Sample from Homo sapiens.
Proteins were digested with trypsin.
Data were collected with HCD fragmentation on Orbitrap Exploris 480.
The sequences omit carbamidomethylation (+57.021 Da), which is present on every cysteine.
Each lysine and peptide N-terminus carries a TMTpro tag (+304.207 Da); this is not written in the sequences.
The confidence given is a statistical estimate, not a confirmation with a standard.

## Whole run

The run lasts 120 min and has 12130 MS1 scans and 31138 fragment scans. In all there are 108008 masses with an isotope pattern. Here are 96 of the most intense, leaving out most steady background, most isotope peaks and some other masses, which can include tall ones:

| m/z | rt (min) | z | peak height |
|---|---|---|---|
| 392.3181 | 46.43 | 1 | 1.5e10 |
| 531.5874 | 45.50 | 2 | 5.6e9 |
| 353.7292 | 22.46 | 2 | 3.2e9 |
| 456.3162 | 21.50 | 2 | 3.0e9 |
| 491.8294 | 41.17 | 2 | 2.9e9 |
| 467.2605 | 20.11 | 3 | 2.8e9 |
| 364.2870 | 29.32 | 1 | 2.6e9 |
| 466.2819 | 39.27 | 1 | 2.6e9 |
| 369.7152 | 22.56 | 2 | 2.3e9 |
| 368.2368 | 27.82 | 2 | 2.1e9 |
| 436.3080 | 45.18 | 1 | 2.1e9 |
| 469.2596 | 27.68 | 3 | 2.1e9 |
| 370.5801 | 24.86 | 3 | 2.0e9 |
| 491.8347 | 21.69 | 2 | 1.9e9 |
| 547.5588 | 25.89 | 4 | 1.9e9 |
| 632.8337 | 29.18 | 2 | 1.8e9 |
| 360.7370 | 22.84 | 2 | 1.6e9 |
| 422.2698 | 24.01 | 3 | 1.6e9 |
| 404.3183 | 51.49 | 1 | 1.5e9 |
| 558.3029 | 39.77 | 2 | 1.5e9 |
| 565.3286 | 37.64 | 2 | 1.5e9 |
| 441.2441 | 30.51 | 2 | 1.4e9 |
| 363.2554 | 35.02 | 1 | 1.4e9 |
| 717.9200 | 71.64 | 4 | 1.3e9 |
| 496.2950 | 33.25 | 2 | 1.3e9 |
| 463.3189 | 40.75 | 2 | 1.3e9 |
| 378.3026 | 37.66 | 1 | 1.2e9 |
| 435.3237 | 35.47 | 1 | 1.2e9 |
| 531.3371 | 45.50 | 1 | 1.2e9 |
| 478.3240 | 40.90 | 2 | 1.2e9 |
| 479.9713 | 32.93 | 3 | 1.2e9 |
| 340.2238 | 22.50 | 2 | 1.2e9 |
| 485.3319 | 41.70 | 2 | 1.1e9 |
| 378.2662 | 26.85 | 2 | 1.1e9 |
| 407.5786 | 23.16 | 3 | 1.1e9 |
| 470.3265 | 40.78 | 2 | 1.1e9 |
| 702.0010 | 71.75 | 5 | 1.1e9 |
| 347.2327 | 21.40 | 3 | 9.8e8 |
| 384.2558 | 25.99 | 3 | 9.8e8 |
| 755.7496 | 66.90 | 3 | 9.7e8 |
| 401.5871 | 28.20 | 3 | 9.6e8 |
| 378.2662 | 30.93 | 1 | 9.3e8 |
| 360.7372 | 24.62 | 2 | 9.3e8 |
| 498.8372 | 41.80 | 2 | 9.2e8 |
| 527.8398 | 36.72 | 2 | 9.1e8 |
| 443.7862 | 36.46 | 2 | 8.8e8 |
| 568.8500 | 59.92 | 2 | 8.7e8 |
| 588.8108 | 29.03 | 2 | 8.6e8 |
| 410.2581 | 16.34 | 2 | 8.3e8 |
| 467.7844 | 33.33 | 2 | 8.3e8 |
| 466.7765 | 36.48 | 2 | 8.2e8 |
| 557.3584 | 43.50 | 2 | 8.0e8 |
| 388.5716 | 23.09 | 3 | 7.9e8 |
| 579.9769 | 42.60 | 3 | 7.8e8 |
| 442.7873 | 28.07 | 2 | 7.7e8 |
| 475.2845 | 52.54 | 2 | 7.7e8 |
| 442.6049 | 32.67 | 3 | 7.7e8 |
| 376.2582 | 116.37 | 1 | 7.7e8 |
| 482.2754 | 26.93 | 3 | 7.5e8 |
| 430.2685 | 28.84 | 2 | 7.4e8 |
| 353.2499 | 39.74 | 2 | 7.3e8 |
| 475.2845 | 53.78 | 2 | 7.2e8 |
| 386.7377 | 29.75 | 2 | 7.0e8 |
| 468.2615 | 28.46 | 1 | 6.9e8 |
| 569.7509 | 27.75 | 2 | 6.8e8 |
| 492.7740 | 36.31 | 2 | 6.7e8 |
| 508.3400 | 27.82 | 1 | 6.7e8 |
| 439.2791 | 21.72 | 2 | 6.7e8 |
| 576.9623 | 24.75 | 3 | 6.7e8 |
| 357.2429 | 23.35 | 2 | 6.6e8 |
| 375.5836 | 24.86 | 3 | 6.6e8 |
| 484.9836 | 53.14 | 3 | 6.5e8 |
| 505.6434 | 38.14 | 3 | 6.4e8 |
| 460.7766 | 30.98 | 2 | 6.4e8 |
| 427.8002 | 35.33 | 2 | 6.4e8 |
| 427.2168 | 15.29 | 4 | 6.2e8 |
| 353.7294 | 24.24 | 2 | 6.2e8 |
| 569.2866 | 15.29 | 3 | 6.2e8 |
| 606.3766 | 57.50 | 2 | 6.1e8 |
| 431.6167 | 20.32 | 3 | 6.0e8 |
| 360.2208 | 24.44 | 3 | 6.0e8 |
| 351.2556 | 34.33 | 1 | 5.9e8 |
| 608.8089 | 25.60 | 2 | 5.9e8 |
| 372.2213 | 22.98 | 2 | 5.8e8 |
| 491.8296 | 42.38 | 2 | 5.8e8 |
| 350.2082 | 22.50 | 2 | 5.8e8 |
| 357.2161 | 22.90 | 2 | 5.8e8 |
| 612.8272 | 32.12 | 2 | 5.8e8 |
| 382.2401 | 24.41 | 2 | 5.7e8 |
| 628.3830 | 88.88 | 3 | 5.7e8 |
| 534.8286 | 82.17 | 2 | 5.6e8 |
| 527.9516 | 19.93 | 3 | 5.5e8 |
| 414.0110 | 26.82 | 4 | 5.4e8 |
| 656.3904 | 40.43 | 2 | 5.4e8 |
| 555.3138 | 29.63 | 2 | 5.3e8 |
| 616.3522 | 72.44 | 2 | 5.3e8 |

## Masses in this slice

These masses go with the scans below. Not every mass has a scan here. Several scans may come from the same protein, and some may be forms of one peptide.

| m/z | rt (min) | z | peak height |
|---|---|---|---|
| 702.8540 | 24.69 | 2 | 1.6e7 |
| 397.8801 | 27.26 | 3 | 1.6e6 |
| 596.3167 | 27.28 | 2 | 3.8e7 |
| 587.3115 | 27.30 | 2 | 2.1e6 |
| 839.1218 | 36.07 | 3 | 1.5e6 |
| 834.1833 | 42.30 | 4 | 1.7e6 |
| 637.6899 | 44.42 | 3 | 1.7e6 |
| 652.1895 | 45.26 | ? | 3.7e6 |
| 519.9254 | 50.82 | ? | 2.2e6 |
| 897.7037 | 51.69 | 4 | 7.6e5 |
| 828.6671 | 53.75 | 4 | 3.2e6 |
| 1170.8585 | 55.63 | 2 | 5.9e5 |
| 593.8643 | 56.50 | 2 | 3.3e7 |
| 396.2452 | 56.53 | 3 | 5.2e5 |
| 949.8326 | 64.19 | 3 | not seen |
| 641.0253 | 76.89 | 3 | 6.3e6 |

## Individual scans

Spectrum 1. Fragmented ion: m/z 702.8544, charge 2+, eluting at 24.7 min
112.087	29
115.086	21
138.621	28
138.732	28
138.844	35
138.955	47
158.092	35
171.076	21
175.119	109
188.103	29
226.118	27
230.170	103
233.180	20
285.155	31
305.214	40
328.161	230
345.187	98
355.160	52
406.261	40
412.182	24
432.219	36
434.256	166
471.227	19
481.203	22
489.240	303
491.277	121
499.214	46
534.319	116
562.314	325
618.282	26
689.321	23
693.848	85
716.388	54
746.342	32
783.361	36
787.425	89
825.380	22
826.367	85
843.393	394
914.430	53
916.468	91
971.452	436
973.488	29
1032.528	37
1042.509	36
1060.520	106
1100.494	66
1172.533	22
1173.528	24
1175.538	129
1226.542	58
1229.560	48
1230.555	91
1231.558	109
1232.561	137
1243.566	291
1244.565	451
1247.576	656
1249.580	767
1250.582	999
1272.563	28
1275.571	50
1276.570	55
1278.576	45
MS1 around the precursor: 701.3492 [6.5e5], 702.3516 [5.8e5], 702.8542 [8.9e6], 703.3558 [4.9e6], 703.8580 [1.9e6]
Peptide matches:
- EGAPGAEGSP(+15.99)GR (75%)
- something else (25%)
Source protein: Collagen alpha-1(I) chain (COL1A1, P02452), if the peptide is right
Marked peaks:
112.087,Imm-R-NH3
158.092,y1-NH3
171.076,int(P(+15.99)G)
175.119,y1
226.118,int(GAP)
305.214,intact tag
328.161,y3-NH3
345.187,y3
355.160,int(PGAE)
406.261,a1
412.182,int(PGAEG)
432.219,y4
434.256,b1
471.227,y5-H2O
489.240,y5
491.277,b2
499.214,int(PGAEGS)
534.319,a3
562.314,b3
618.282,y6
689.321,y7
693.848,precursor-H2O(2+)
716.388,b5
746.342,y8
787.425,b6
825.380,y9-H2O
826.367,y9-NH3
843.393,y9
914.430,y10
916.468,b7
971.452,y11
973.488,b8
1032.528,a9
1042.509,b9-H2O
1060.520,b9

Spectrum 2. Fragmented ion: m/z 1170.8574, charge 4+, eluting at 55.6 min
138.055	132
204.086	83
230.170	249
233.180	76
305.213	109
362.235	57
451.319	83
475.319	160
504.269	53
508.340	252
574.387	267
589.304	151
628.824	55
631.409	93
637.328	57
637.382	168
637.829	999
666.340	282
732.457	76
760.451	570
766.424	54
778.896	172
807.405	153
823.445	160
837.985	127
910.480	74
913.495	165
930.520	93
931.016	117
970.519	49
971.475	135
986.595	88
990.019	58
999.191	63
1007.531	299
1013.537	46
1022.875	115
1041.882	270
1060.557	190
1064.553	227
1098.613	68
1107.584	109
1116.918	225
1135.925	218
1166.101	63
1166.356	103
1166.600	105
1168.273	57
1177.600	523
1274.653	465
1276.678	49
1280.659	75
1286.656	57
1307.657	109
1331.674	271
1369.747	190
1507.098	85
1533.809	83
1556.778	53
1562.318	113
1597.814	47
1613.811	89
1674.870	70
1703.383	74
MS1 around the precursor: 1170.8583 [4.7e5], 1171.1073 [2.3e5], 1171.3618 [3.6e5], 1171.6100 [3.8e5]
Peptide matches: unassigned

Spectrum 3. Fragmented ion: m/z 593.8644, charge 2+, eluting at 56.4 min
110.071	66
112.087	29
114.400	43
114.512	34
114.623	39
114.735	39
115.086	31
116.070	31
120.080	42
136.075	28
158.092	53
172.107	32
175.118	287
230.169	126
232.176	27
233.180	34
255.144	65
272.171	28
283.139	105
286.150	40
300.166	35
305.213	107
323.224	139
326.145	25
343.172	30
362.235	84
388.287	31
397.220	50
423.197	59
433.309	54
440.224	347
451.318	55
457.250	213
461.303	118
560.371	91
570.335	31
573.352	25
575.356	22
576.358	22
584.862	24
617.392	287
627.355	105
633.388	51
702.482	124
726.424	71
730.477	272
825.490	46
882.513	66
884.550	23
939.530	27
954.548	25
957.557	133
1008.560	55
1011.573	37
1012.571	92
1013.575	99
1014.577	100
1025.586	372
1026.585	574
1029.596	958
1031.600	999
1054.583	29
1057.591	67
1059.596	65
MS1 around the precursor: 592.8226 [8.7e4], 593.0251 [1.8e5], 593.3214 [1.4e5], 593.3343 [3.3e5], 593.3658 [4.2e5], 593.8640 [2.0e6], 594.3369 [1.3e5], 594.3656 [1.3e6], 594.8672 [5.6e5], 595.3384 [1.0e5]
Peptide matches:
- GVVGLPGQR (99%)
Source protein: Collagen alpha-1(I) chain (COL1A1, P02452)
Marked peaks:
112.087,Imm-R-NH3
158.092,y1-NH3
175.118,y1
283.139,int(PGQ)
286.150,y2-NH3
305.213,intact tag
343.172,y3-NH3
362.235,b1
433.309,a2
440.224,y4-NH3
457.250,y4
461.303,b2
560.371,b3
570.335,y5
584.862,precursor-H2O(2+)
617.392,b4
627.355,y6
702.482,a5
726.424,y7
730.477,b5
825.490,y8
884.550,b7

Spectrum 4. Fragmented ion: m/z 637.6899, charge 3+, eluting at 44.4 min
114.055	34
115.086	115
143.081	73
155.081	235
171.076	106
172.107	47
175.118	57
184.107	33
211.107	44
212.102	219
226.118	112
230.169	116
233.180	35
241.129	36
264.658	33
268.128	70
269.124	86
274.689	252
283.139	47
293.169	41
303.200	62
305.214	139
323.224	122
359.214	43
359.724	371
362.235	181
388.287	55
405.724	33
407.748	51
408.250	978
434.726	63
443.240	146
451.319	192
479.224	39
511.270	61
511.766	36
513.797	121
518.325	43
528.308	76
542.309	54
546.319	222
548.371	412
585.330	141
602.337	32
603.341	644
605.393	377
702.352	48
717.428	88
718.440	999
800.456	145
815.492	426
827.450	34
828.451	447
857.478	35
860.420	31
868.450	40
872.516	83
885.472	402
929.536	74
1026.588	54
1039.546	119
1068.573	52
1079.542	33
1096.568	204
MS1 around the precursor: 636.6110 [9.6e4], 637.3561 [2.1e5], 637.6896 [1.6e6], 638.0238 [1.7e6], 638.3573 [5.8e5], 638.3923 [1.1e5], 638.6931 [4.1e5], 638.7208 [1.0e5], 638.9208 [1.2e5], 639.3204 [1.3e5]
Peptide matches:
- GPSGPQGPGGPP(+15.99)GPK (90%)
Source protein: Collagen alpha-1(I) chain (COL1A1, P02452)
Marked peaks:
143.081,int(P(+15.99)G-CO)
155.081,int(GP)
171.076,int(P(+15.99)G)
211.107,int(PP(+15.99))
212.102,int(GPG)
226.118,int(PQ)
268.128,int(GPP(+15.99))
269.124,int(GPGG)
274.689,y2(2+)
283.139,int(GPQ)
303.200,y3(2+)
305.214,intact tag
359.724,y4(2+)
362.235,b1
408.250,y5(2+)
451.319,y1
479.224,int(PGGPP(+15.99)G)
513.797,y8(2+)
518.325,a3
528.308,b3-H2O
542.309,y9(2+)
546.319,b3
548.371,y2
585.330,b4-H2O
603.341,b4
605.393,y3
718.440,y4
800.456,a6
815.492,y5
828.451,b6
857.478,a7
868.450,b7-NH3
872.516,y6
885.472,b7
929.536,y7
1026.588,y8
1039.546,b9
1068.573,a10
1079.542,b10-NH3
1096.568,b10

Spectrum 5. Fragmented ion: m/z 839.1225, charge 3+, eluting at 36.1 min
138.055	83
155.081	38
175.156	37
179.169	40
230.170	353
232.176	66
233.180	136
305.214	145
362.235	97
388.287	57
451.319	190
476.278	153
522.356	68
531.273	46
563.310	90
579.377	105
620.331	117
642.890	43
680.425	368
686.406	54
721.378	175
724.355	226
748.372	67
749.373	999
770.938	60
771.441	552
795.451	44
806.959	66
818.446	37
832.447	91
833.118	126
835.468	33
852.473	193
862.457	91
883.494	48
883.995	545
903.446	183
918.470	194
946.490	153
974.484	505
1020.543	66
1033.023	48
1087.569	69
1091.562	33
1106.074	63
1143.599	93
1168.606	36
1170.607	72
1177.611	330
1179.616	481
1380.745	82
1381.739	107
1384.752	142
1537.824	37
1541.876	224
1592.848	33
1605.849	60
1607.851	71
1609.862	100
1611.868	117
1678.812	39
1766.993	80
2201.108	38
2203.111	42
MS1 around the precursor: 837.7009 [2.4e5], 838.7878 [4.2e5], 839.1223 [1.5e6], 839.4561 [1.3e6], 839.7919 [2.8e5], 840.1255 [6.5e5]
Peptide matches:
- GNSGEPGAP(+15.99)GSKGDTGAK (75%)
- something else (25%)
Source protein: Collagen alpha-1(I) chain (COL1A1, P02452), if the peptide is right
Marked peaks:
155.081,int(PG)
305.214,intact tag
362.235,b1
451.319,y1
476.278,b2
522.356,y2
563.310,b3
579.377,y3
620.331,b4
642.890,y7(2+)
680.425,y4
686.406,y8(2+)
721.378,a5
749.373,b5
771.441,y10(2+)
795.451,y5
806.959,y11(2+)
832.447,b12(2+)
833.118,precursor-H2O(3+)
835.468,y12(2+)
852.473,y6
862.457,int(P(+15.99)GSKGD)
883.995,y13(2+)
903.446,b7
918.470,b14(2+)
946.490,a8
974.484,b8
1020.543,y16(2+)
1033.023,b17(2+)
1541.876,y10
1766.993,y13

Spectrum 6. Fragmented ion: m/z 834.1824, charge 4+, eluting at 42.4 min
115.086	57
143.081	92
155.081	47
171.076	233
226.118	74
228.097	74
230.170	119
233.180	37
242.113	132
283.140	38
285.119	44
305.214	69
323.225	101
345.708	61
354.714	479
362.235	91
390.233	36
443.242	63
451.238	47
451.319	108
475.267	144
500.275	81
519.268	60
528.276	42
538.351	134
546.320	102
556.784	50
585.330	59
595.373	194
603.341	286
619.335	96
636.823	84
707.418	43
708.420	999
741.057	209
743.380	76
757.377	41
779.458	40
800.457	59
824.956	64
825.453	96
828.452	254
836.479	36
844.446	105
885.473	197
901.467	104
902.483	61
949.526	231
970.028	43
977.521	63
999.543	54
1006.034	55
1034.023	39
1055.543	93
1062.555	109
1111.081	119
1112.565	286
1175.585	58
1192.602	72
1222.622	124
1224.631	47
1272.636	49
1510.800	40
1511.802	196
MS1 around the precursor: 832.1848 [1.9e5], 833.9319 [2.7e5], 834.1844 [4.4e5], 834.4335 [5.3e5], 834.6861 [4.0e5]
Against scan 4, this peptide measures about 1422.65 Da heavier. Recurring here: that scan's b1, b3, b4, b6, b7 and y1.
Peptide matches:
- GPSGPQGP(+15.99)GGP(+15.99)P(+15.99)GP(+15.99)KGNSGEP(+15.99)GAP(+15.99)GSK (70%)
- something else (30%)
Source protein: Collagen alpha-1(I) chain (COL1A1, P02452), if the peptide is right
Marked peaks:
143.081,int(GP(+15.99)-CO)
155.081,int(GP)
171.076,int(GP(+15.99))
226.118,int(PQ)
228.097,int(GP(+15.99)G)
242.113,int(PSG)
283.140,int(GPQ)
285.119,int(GP(+15.99)GG)
305.214,intact tag
345.708,y4-H2O(2+)
354.714,y4(2+)
362.235,b1
390.233,y5(2+)
451.319,y1
475.267,y7(2+)
538.351,y2
546.320,b3
585.330,b4-H2O
595.373,y3
603.341,b4
708.420,y4
779.458,y5
800.457,a6
828.452,b6
836.479,y6
885.473,b7
949.526,y7
970.028,y14(2+)
1055.543,b9
1112.565,b10
1222.622,y10

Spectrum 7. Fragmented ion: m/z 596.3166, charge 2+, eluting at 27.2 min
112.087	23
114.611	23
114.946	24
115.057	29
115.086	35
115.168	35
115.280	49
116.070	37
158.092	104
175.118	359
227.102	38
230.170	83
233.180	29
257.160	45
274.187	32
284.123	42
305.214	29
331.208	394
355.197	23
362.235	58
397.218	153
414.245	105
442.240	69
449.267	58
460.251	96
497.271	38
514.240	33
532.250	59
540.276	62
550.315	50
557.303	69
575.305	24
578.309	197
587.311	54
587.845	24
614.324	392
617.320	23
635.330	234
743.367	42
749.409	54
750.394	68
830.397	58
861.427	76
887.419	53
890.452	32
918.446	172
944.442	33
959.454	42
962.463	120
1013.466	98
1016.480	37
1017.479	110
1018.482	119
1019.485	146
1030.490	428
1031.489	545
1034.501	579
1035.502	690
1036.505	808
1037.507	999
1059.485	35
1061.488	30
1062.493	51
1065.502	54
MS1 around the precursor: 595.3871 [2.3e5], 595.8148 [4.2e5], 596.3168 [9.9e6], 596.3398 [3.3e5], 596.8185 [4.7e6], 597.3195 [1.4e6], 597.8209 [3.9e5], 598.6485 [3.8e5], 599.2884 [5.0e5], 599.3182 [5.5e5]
Peptide matches:
- GSEGPQ(+0.98)GVR (99%)
Source protein: Collagen alpha-1(I) chain (COL1A1, P02452)
Marked peaks:
112.087,Imm-R-NH3
158.092,y1-NH3
175.118,y1
257.160,y2-NH3
274.187,y2
284.123,int(EGP)
305.214,intact tag
331.208,y3
362.235,b1
442.240,y4-H2O
449.267,b2
460.251,y4
540.276,y5-NH3
550.315,a3
557.303,y5
578.309,b3
587.311,precursor-H2O(2+)
614.324,y6
617.320,b4-H2O
635.330,b4
743.367,y7
830.397,y8
861.427,b6
890.452,a7
918.446,b7

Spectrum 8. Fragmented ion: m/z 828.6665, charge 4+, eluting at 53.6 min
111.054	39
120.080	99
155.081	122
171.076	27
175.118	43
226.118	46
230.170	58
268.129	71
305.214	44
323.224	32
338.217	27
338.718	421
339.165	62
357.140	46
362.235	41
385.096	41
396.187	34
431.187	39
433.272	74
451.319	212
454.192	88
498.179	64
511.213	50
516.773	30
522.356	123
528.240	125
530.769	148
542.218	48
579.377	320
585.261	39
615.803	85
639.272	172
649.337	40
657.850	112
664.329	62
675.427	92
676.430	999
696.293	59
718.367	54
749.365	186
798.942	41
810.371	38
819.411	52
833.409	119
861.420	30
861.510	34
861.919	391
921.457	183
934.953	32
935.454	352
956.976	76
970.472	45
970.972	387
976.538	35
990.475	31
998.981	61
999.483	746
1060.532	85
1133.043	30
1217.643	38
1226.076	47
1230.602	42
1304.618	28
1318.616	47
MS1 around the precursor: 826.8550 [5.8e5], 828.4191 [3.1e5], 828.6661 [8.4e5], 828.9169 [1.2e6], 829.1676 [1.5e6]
Peptide matches:
- GAP(+15.99)GDRGEP(+15.99)GPP(+15.99)GPAGFAGPP(+15.99)GADGQPGAK (70%)
- something else (30%)
Source protein: Collagen alpha-1(I) chain (COL1A1, P02452), if the peptide is right
Marked peaks:
120.080,Imm-F
155.081,int(GP)
171.076,int(P(+15.99)G)
226.118,int(QP)
268.129,int(P(+15.99)GP)
305.214,intact tag
338.718,y4(2+)
339.165,int(P(+15.99)GPA)
357.140,int(AP(+15.99)GD)
362.235,b1
396.187,int(P(+15.99)GPAG)
433.272,b2
451.319,y1
454.192,int(PP(+15.99)GAD)
511.213,int(PP(+15.99)GADG)
522.356,y2
530.769,b8(2+)
542.218,int(P(+15.99)GADGQ)
579.377,y3
615.803,b10(2+)
649.337,y11-NH3(2+)
657.850,y11(2+)
664.329,b11(2+)
676.430,y4
718.367,b5
749.365,b13(2+)
833.409,b15(2+)
861.510,y6
861.919,b16(2+)
935.454,b17(2+)
970.972,b18(2+)
976.538,y7
990.475,b19-H2O(2+)
999.483,b19(2+)
1060.532,b8
1133.043,b22(2+)
1217.643,y10
1226.076,b24(2+)
1230.602,b10
1318.616,b26(2+)

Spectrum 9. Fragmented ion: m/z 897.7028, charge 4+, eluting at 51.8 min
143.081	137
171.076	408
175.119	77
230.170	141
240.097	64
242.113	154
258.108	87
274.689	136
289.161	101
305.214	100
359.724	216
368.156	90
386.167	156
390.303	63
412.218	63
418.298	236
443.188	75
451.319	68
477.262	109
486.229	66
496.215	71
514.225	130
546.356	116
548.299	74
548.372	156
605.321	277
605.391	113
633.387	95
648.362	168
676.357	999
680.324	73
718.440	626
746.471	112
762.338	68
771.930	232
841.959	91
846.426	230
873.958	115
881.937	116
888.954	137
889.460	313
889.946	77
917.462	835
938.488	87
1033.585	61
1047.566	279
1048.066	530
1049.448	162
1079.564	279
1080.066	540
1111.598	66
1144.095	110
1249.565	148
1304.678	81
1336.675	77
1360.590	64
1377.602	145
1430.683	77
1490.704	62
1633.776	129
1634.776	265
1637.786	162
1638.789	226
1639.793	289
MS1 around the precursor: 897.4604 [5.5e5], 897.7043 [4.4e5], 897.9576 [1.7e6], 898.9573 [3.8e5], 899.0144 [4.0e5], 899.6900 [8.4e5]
Peptide matches:
- GDAGAP(+15.99)GAP(+15.99)GSQGAP(+15.99)GLQGM(+15.99)P(+15.99)GERGAAGLP(+15.99)GPK (40%)
- something else (60%)
Source protein: Collagen alpha-1(I) chain (COL1A1, P02452), if the peptide is right
Marked peaks:
240.097,int(P(+15.99)GS-H2O)
242.113,int(GAP(+15.99))
258.108,int(P(+15.99)GS)
274.689,y2(2+)
305.214,intact tag
359.724,y4(2+)
386.167,int(P(+15.99)GSQ)
412.218,int(P(+15.99)GLQ)
443.188,int(P(+15.99)GSQG)
451.319,y1
477.262,b2
514.225,int(P(+15.99)GSQGA)
548.299,b3
548.372,y2
605.321,b4
605.391,y3
648.362,a5
676.357,b5
718.440,y4
771.930,y13(2+)
841.959,y15-CH4SO(2+)
846.426,b7
873.958,y15(2+)
917.462,b8
1047.566,y19-CH4SO(2+)
1048.066,y19-CH4SO(2+) iso1
1079.564,y19(2+)
1080.066,y19(2+) iso1
1430.683,b14

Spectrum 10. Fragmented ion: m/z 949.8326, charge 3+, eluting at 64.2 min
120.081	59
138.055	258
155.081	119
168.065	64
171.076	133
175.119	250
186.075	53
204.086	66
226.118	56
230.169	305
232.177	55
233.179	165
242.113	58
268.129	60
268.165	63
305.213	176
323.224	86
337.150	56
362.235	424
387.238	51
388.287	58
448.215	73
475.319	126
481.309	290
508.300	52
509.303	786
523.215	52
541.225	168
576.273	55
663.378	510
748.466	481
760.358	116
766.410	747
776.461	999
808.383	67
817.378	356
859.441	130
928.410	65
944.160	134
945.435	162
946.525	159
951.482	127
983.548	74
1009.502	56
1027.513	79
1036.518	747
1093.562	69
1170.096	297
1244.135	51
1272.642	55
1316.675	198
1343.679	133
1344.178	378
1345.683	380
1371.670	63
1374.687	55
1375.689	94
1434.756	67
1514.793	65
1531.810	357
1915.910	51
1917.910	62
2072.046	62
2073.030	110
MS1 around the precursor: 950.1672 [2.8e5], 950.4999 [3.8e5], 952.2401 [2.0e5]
Peptide matches:
- GFPGLP(+15.99)GPSGEPGKQGPSGASGER (75%)
- something else (25%)
Source protein: Collagen alpha-1(I) chain (COL1A1, P02452), if the peptide is right
Marked peaks:
120.081,Imm-F
155.081,int(PG)
171.076,int(P(+15.99)G)
175.119,y1
242.113,int(GPS)
268.129,int(P(+15.99)GP)
268.165,int(PGL)
305.213,intact tag
362.235,b1
448.215,y4
481.309,a2
509.303,b2
541.225,int(P(+15.99)GPSGE)
576.273,y6
663.378,b4
748.466,a5
760.358,y8
766.410,y13(2+)
776.461,b5
817.378,y9
859.441,y15(2+)
928.410,y10-NH3
944.160,precursor-NH3(3+)
945.435,y10
946.525,b7
951.482,y17(2+)
1027.513,y19-H2O(2+)
1036.518,y19(2+)
1170.096,y22(2+)
1316.675,b11
1434.756,y12
1514.793,y13-NH3
1531.810,y13
2072.046,y19

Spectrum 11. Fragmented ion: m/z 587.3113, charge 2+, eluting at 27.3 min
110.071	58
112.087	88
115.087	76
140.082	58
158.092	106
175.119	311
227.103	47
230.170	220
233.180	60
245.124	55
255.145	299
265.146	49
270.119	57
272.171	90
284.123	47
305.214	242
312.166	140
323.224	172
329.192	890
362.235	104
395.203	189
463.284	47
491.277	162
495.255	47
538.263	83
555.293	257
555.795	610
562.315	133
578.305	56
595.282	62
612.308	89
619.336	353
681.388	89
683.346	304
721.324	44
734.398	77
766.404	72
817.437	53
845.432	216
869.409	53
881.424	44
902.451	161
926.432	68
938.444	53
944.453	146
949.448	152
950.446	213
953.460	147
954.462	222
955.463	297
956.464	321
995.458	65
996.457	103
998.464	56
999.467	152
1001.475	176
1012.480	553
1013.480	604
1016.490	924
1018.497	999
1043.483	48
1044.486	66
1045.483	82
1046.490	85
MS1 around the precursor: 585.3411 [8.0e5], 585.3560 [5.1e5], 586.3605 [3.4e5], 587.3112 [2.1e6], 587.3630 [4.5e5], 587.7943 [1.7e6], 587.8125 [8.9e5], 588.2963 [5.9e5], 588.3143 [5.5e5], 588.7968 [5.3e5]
Peptide matches:
- GEAGPQ(+0.98)GPR (98%)
Source protein: Collagen alpha-1(I) chain (COL1A1, P02452)
Marked peaks:
112.087,Imm-R-NH3
158.092,y1-NH3
175.119,y1
255.145,y2-NH3
272.171,y2
284.123,int(GPQ(+0.98))
305.214,intact tag
312.166,y3-NH3
329.192,y3
362.235,b1
463.284,a2
491.277,b2
538.263,y5-NH3
555.293,y5
562.315,b3
578.305,precursor-H2O(2+)
595.282,y6-NH3
612.308,y6
619.336,b4
683.346,y7
817.437,a6
845.432,b6
902.451,b7

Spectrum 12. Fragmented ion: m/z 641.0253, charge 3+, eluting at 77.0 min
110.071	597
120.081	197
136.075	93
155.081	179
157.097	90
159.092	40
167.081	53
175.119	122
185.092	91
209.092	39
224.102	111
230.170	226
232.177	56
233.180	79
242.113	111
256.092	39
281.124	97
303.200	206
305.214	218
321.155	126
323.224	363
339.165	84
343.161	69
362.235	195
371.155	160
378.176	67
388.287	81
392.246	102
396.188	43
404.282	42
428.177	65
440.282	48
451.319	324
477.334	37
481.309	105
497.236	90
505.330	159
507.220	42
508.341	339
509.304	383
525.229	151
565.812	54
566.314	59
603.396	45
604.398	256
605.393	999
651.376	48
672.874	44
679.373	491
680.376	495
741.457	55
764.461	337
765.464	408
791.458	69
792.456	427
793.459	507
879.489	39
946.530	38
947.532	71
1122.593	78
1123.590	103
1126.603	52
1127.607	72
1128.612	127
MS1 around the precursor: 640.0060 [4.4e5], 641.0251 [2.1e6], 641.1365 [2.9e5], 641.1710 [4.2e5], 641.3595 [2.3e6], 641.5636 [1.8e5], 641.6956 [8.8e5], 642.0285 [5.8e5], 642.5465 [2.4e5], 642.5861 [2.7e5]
Peptide matches:
- GFP(+15.99)GLPGPSGEPGK (75%)
- something else (25%)
Source protein: Collagen alpha-1(I) chain (COL1A1, P02452) (or a close relative), if the peptide is right
Marked peaks:
120.081,Imm-F
224.102,int(GPS-H2O)
242.113,int(GPS)
303.200,y3(2+)
305.214,intact tag
339.165,int(PGPS)
362.235,b1
371.155,int(PSGE)
396.188,int(PGPSG)
451.319,y1
481.309,a2
508.341,y2
509.304,b2
525.229,int(PGPSGE)
605.393,y3
651.376,a4
679.373,b4
764.461,a5
791.458,y5
792.456,b5
946.530,b7

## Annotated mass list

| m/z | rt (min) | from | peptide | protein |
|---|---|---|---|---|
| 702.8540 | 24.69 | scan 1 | EGAPGAEGSP(+15.99)GR (uncertain) | COL1A1, if the peptide is right |
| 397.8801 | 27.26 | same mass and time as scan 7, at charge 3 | GSEGPQ(+0.98)GVR | COL1A1 |
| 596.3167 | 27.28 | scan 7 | GSEGPQ(+0.98)GVR | COL1A1 |
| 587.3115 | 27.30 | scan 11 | GEAGPQ(+0.98)GPR | COL1A1 |
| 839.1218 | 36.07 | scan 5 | GNSGEPGAP(+15.99)GSKGDTGAK (uncertain) | COL1A1, if the peptide is right |
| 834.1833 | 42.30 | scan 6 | GPSGPQGP(+15.99)GGP(+15.99)P(+15.99)GP(+15.99)KGNSGEP(+15.99)GAP(+15.99)GSK (uncertain) | COL1A1, if the peptide is right |
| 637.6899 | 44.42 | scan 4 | GPSGPQGPGGPP(+15.99)GPK | COL1A1 |
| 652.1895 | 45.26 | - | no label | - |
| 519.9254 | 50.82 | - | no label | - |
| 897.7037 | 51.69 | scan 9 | GDAGAP(+15.99)GAP(+15.99)GSQGAP(+15.99)GLQGM(+15.99)P(+15.99)GERGAAGLP(+15.99)GPK (only a guess) | COL1A1, if the peptide is right |
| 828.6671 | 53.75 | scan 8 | GAP(+15.99)GDRGEP(+15.99)GPP(+15.99)GPAGFAGPP(+15.99)GADGQPGAK (uncertain) | COL1A1, if the peptide is right |
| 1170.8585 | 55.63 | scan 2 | no label | - |
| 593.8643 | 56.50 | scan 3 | GVVGLPGQR | COL1A1 |
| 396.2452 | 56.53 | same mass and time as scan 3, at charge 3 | GVVGLPGQR | COL1A1 |
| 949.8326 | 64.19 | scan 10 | GFPGLP(+15.99)GPSGEPGKQGPSGASGER (uncertain) | COL1A1, if the peptide is right |
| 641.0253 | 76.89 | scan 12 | GFP(+15.99)GLPGPSGEPGK (uncertain) | COL1A1 (or a close relative), if the peptide is right |

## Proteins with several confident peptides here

- Scans 3, 4, 7 and 11: 4 peptides of Collagen alpha-1(I) chain (COL1A1, P02452). These scans cover residues 353-370, 416-430 and 959-967 of its 1464 residues. Scans 1, 5, 6, 8, 9, 10 and 12 may belong here too.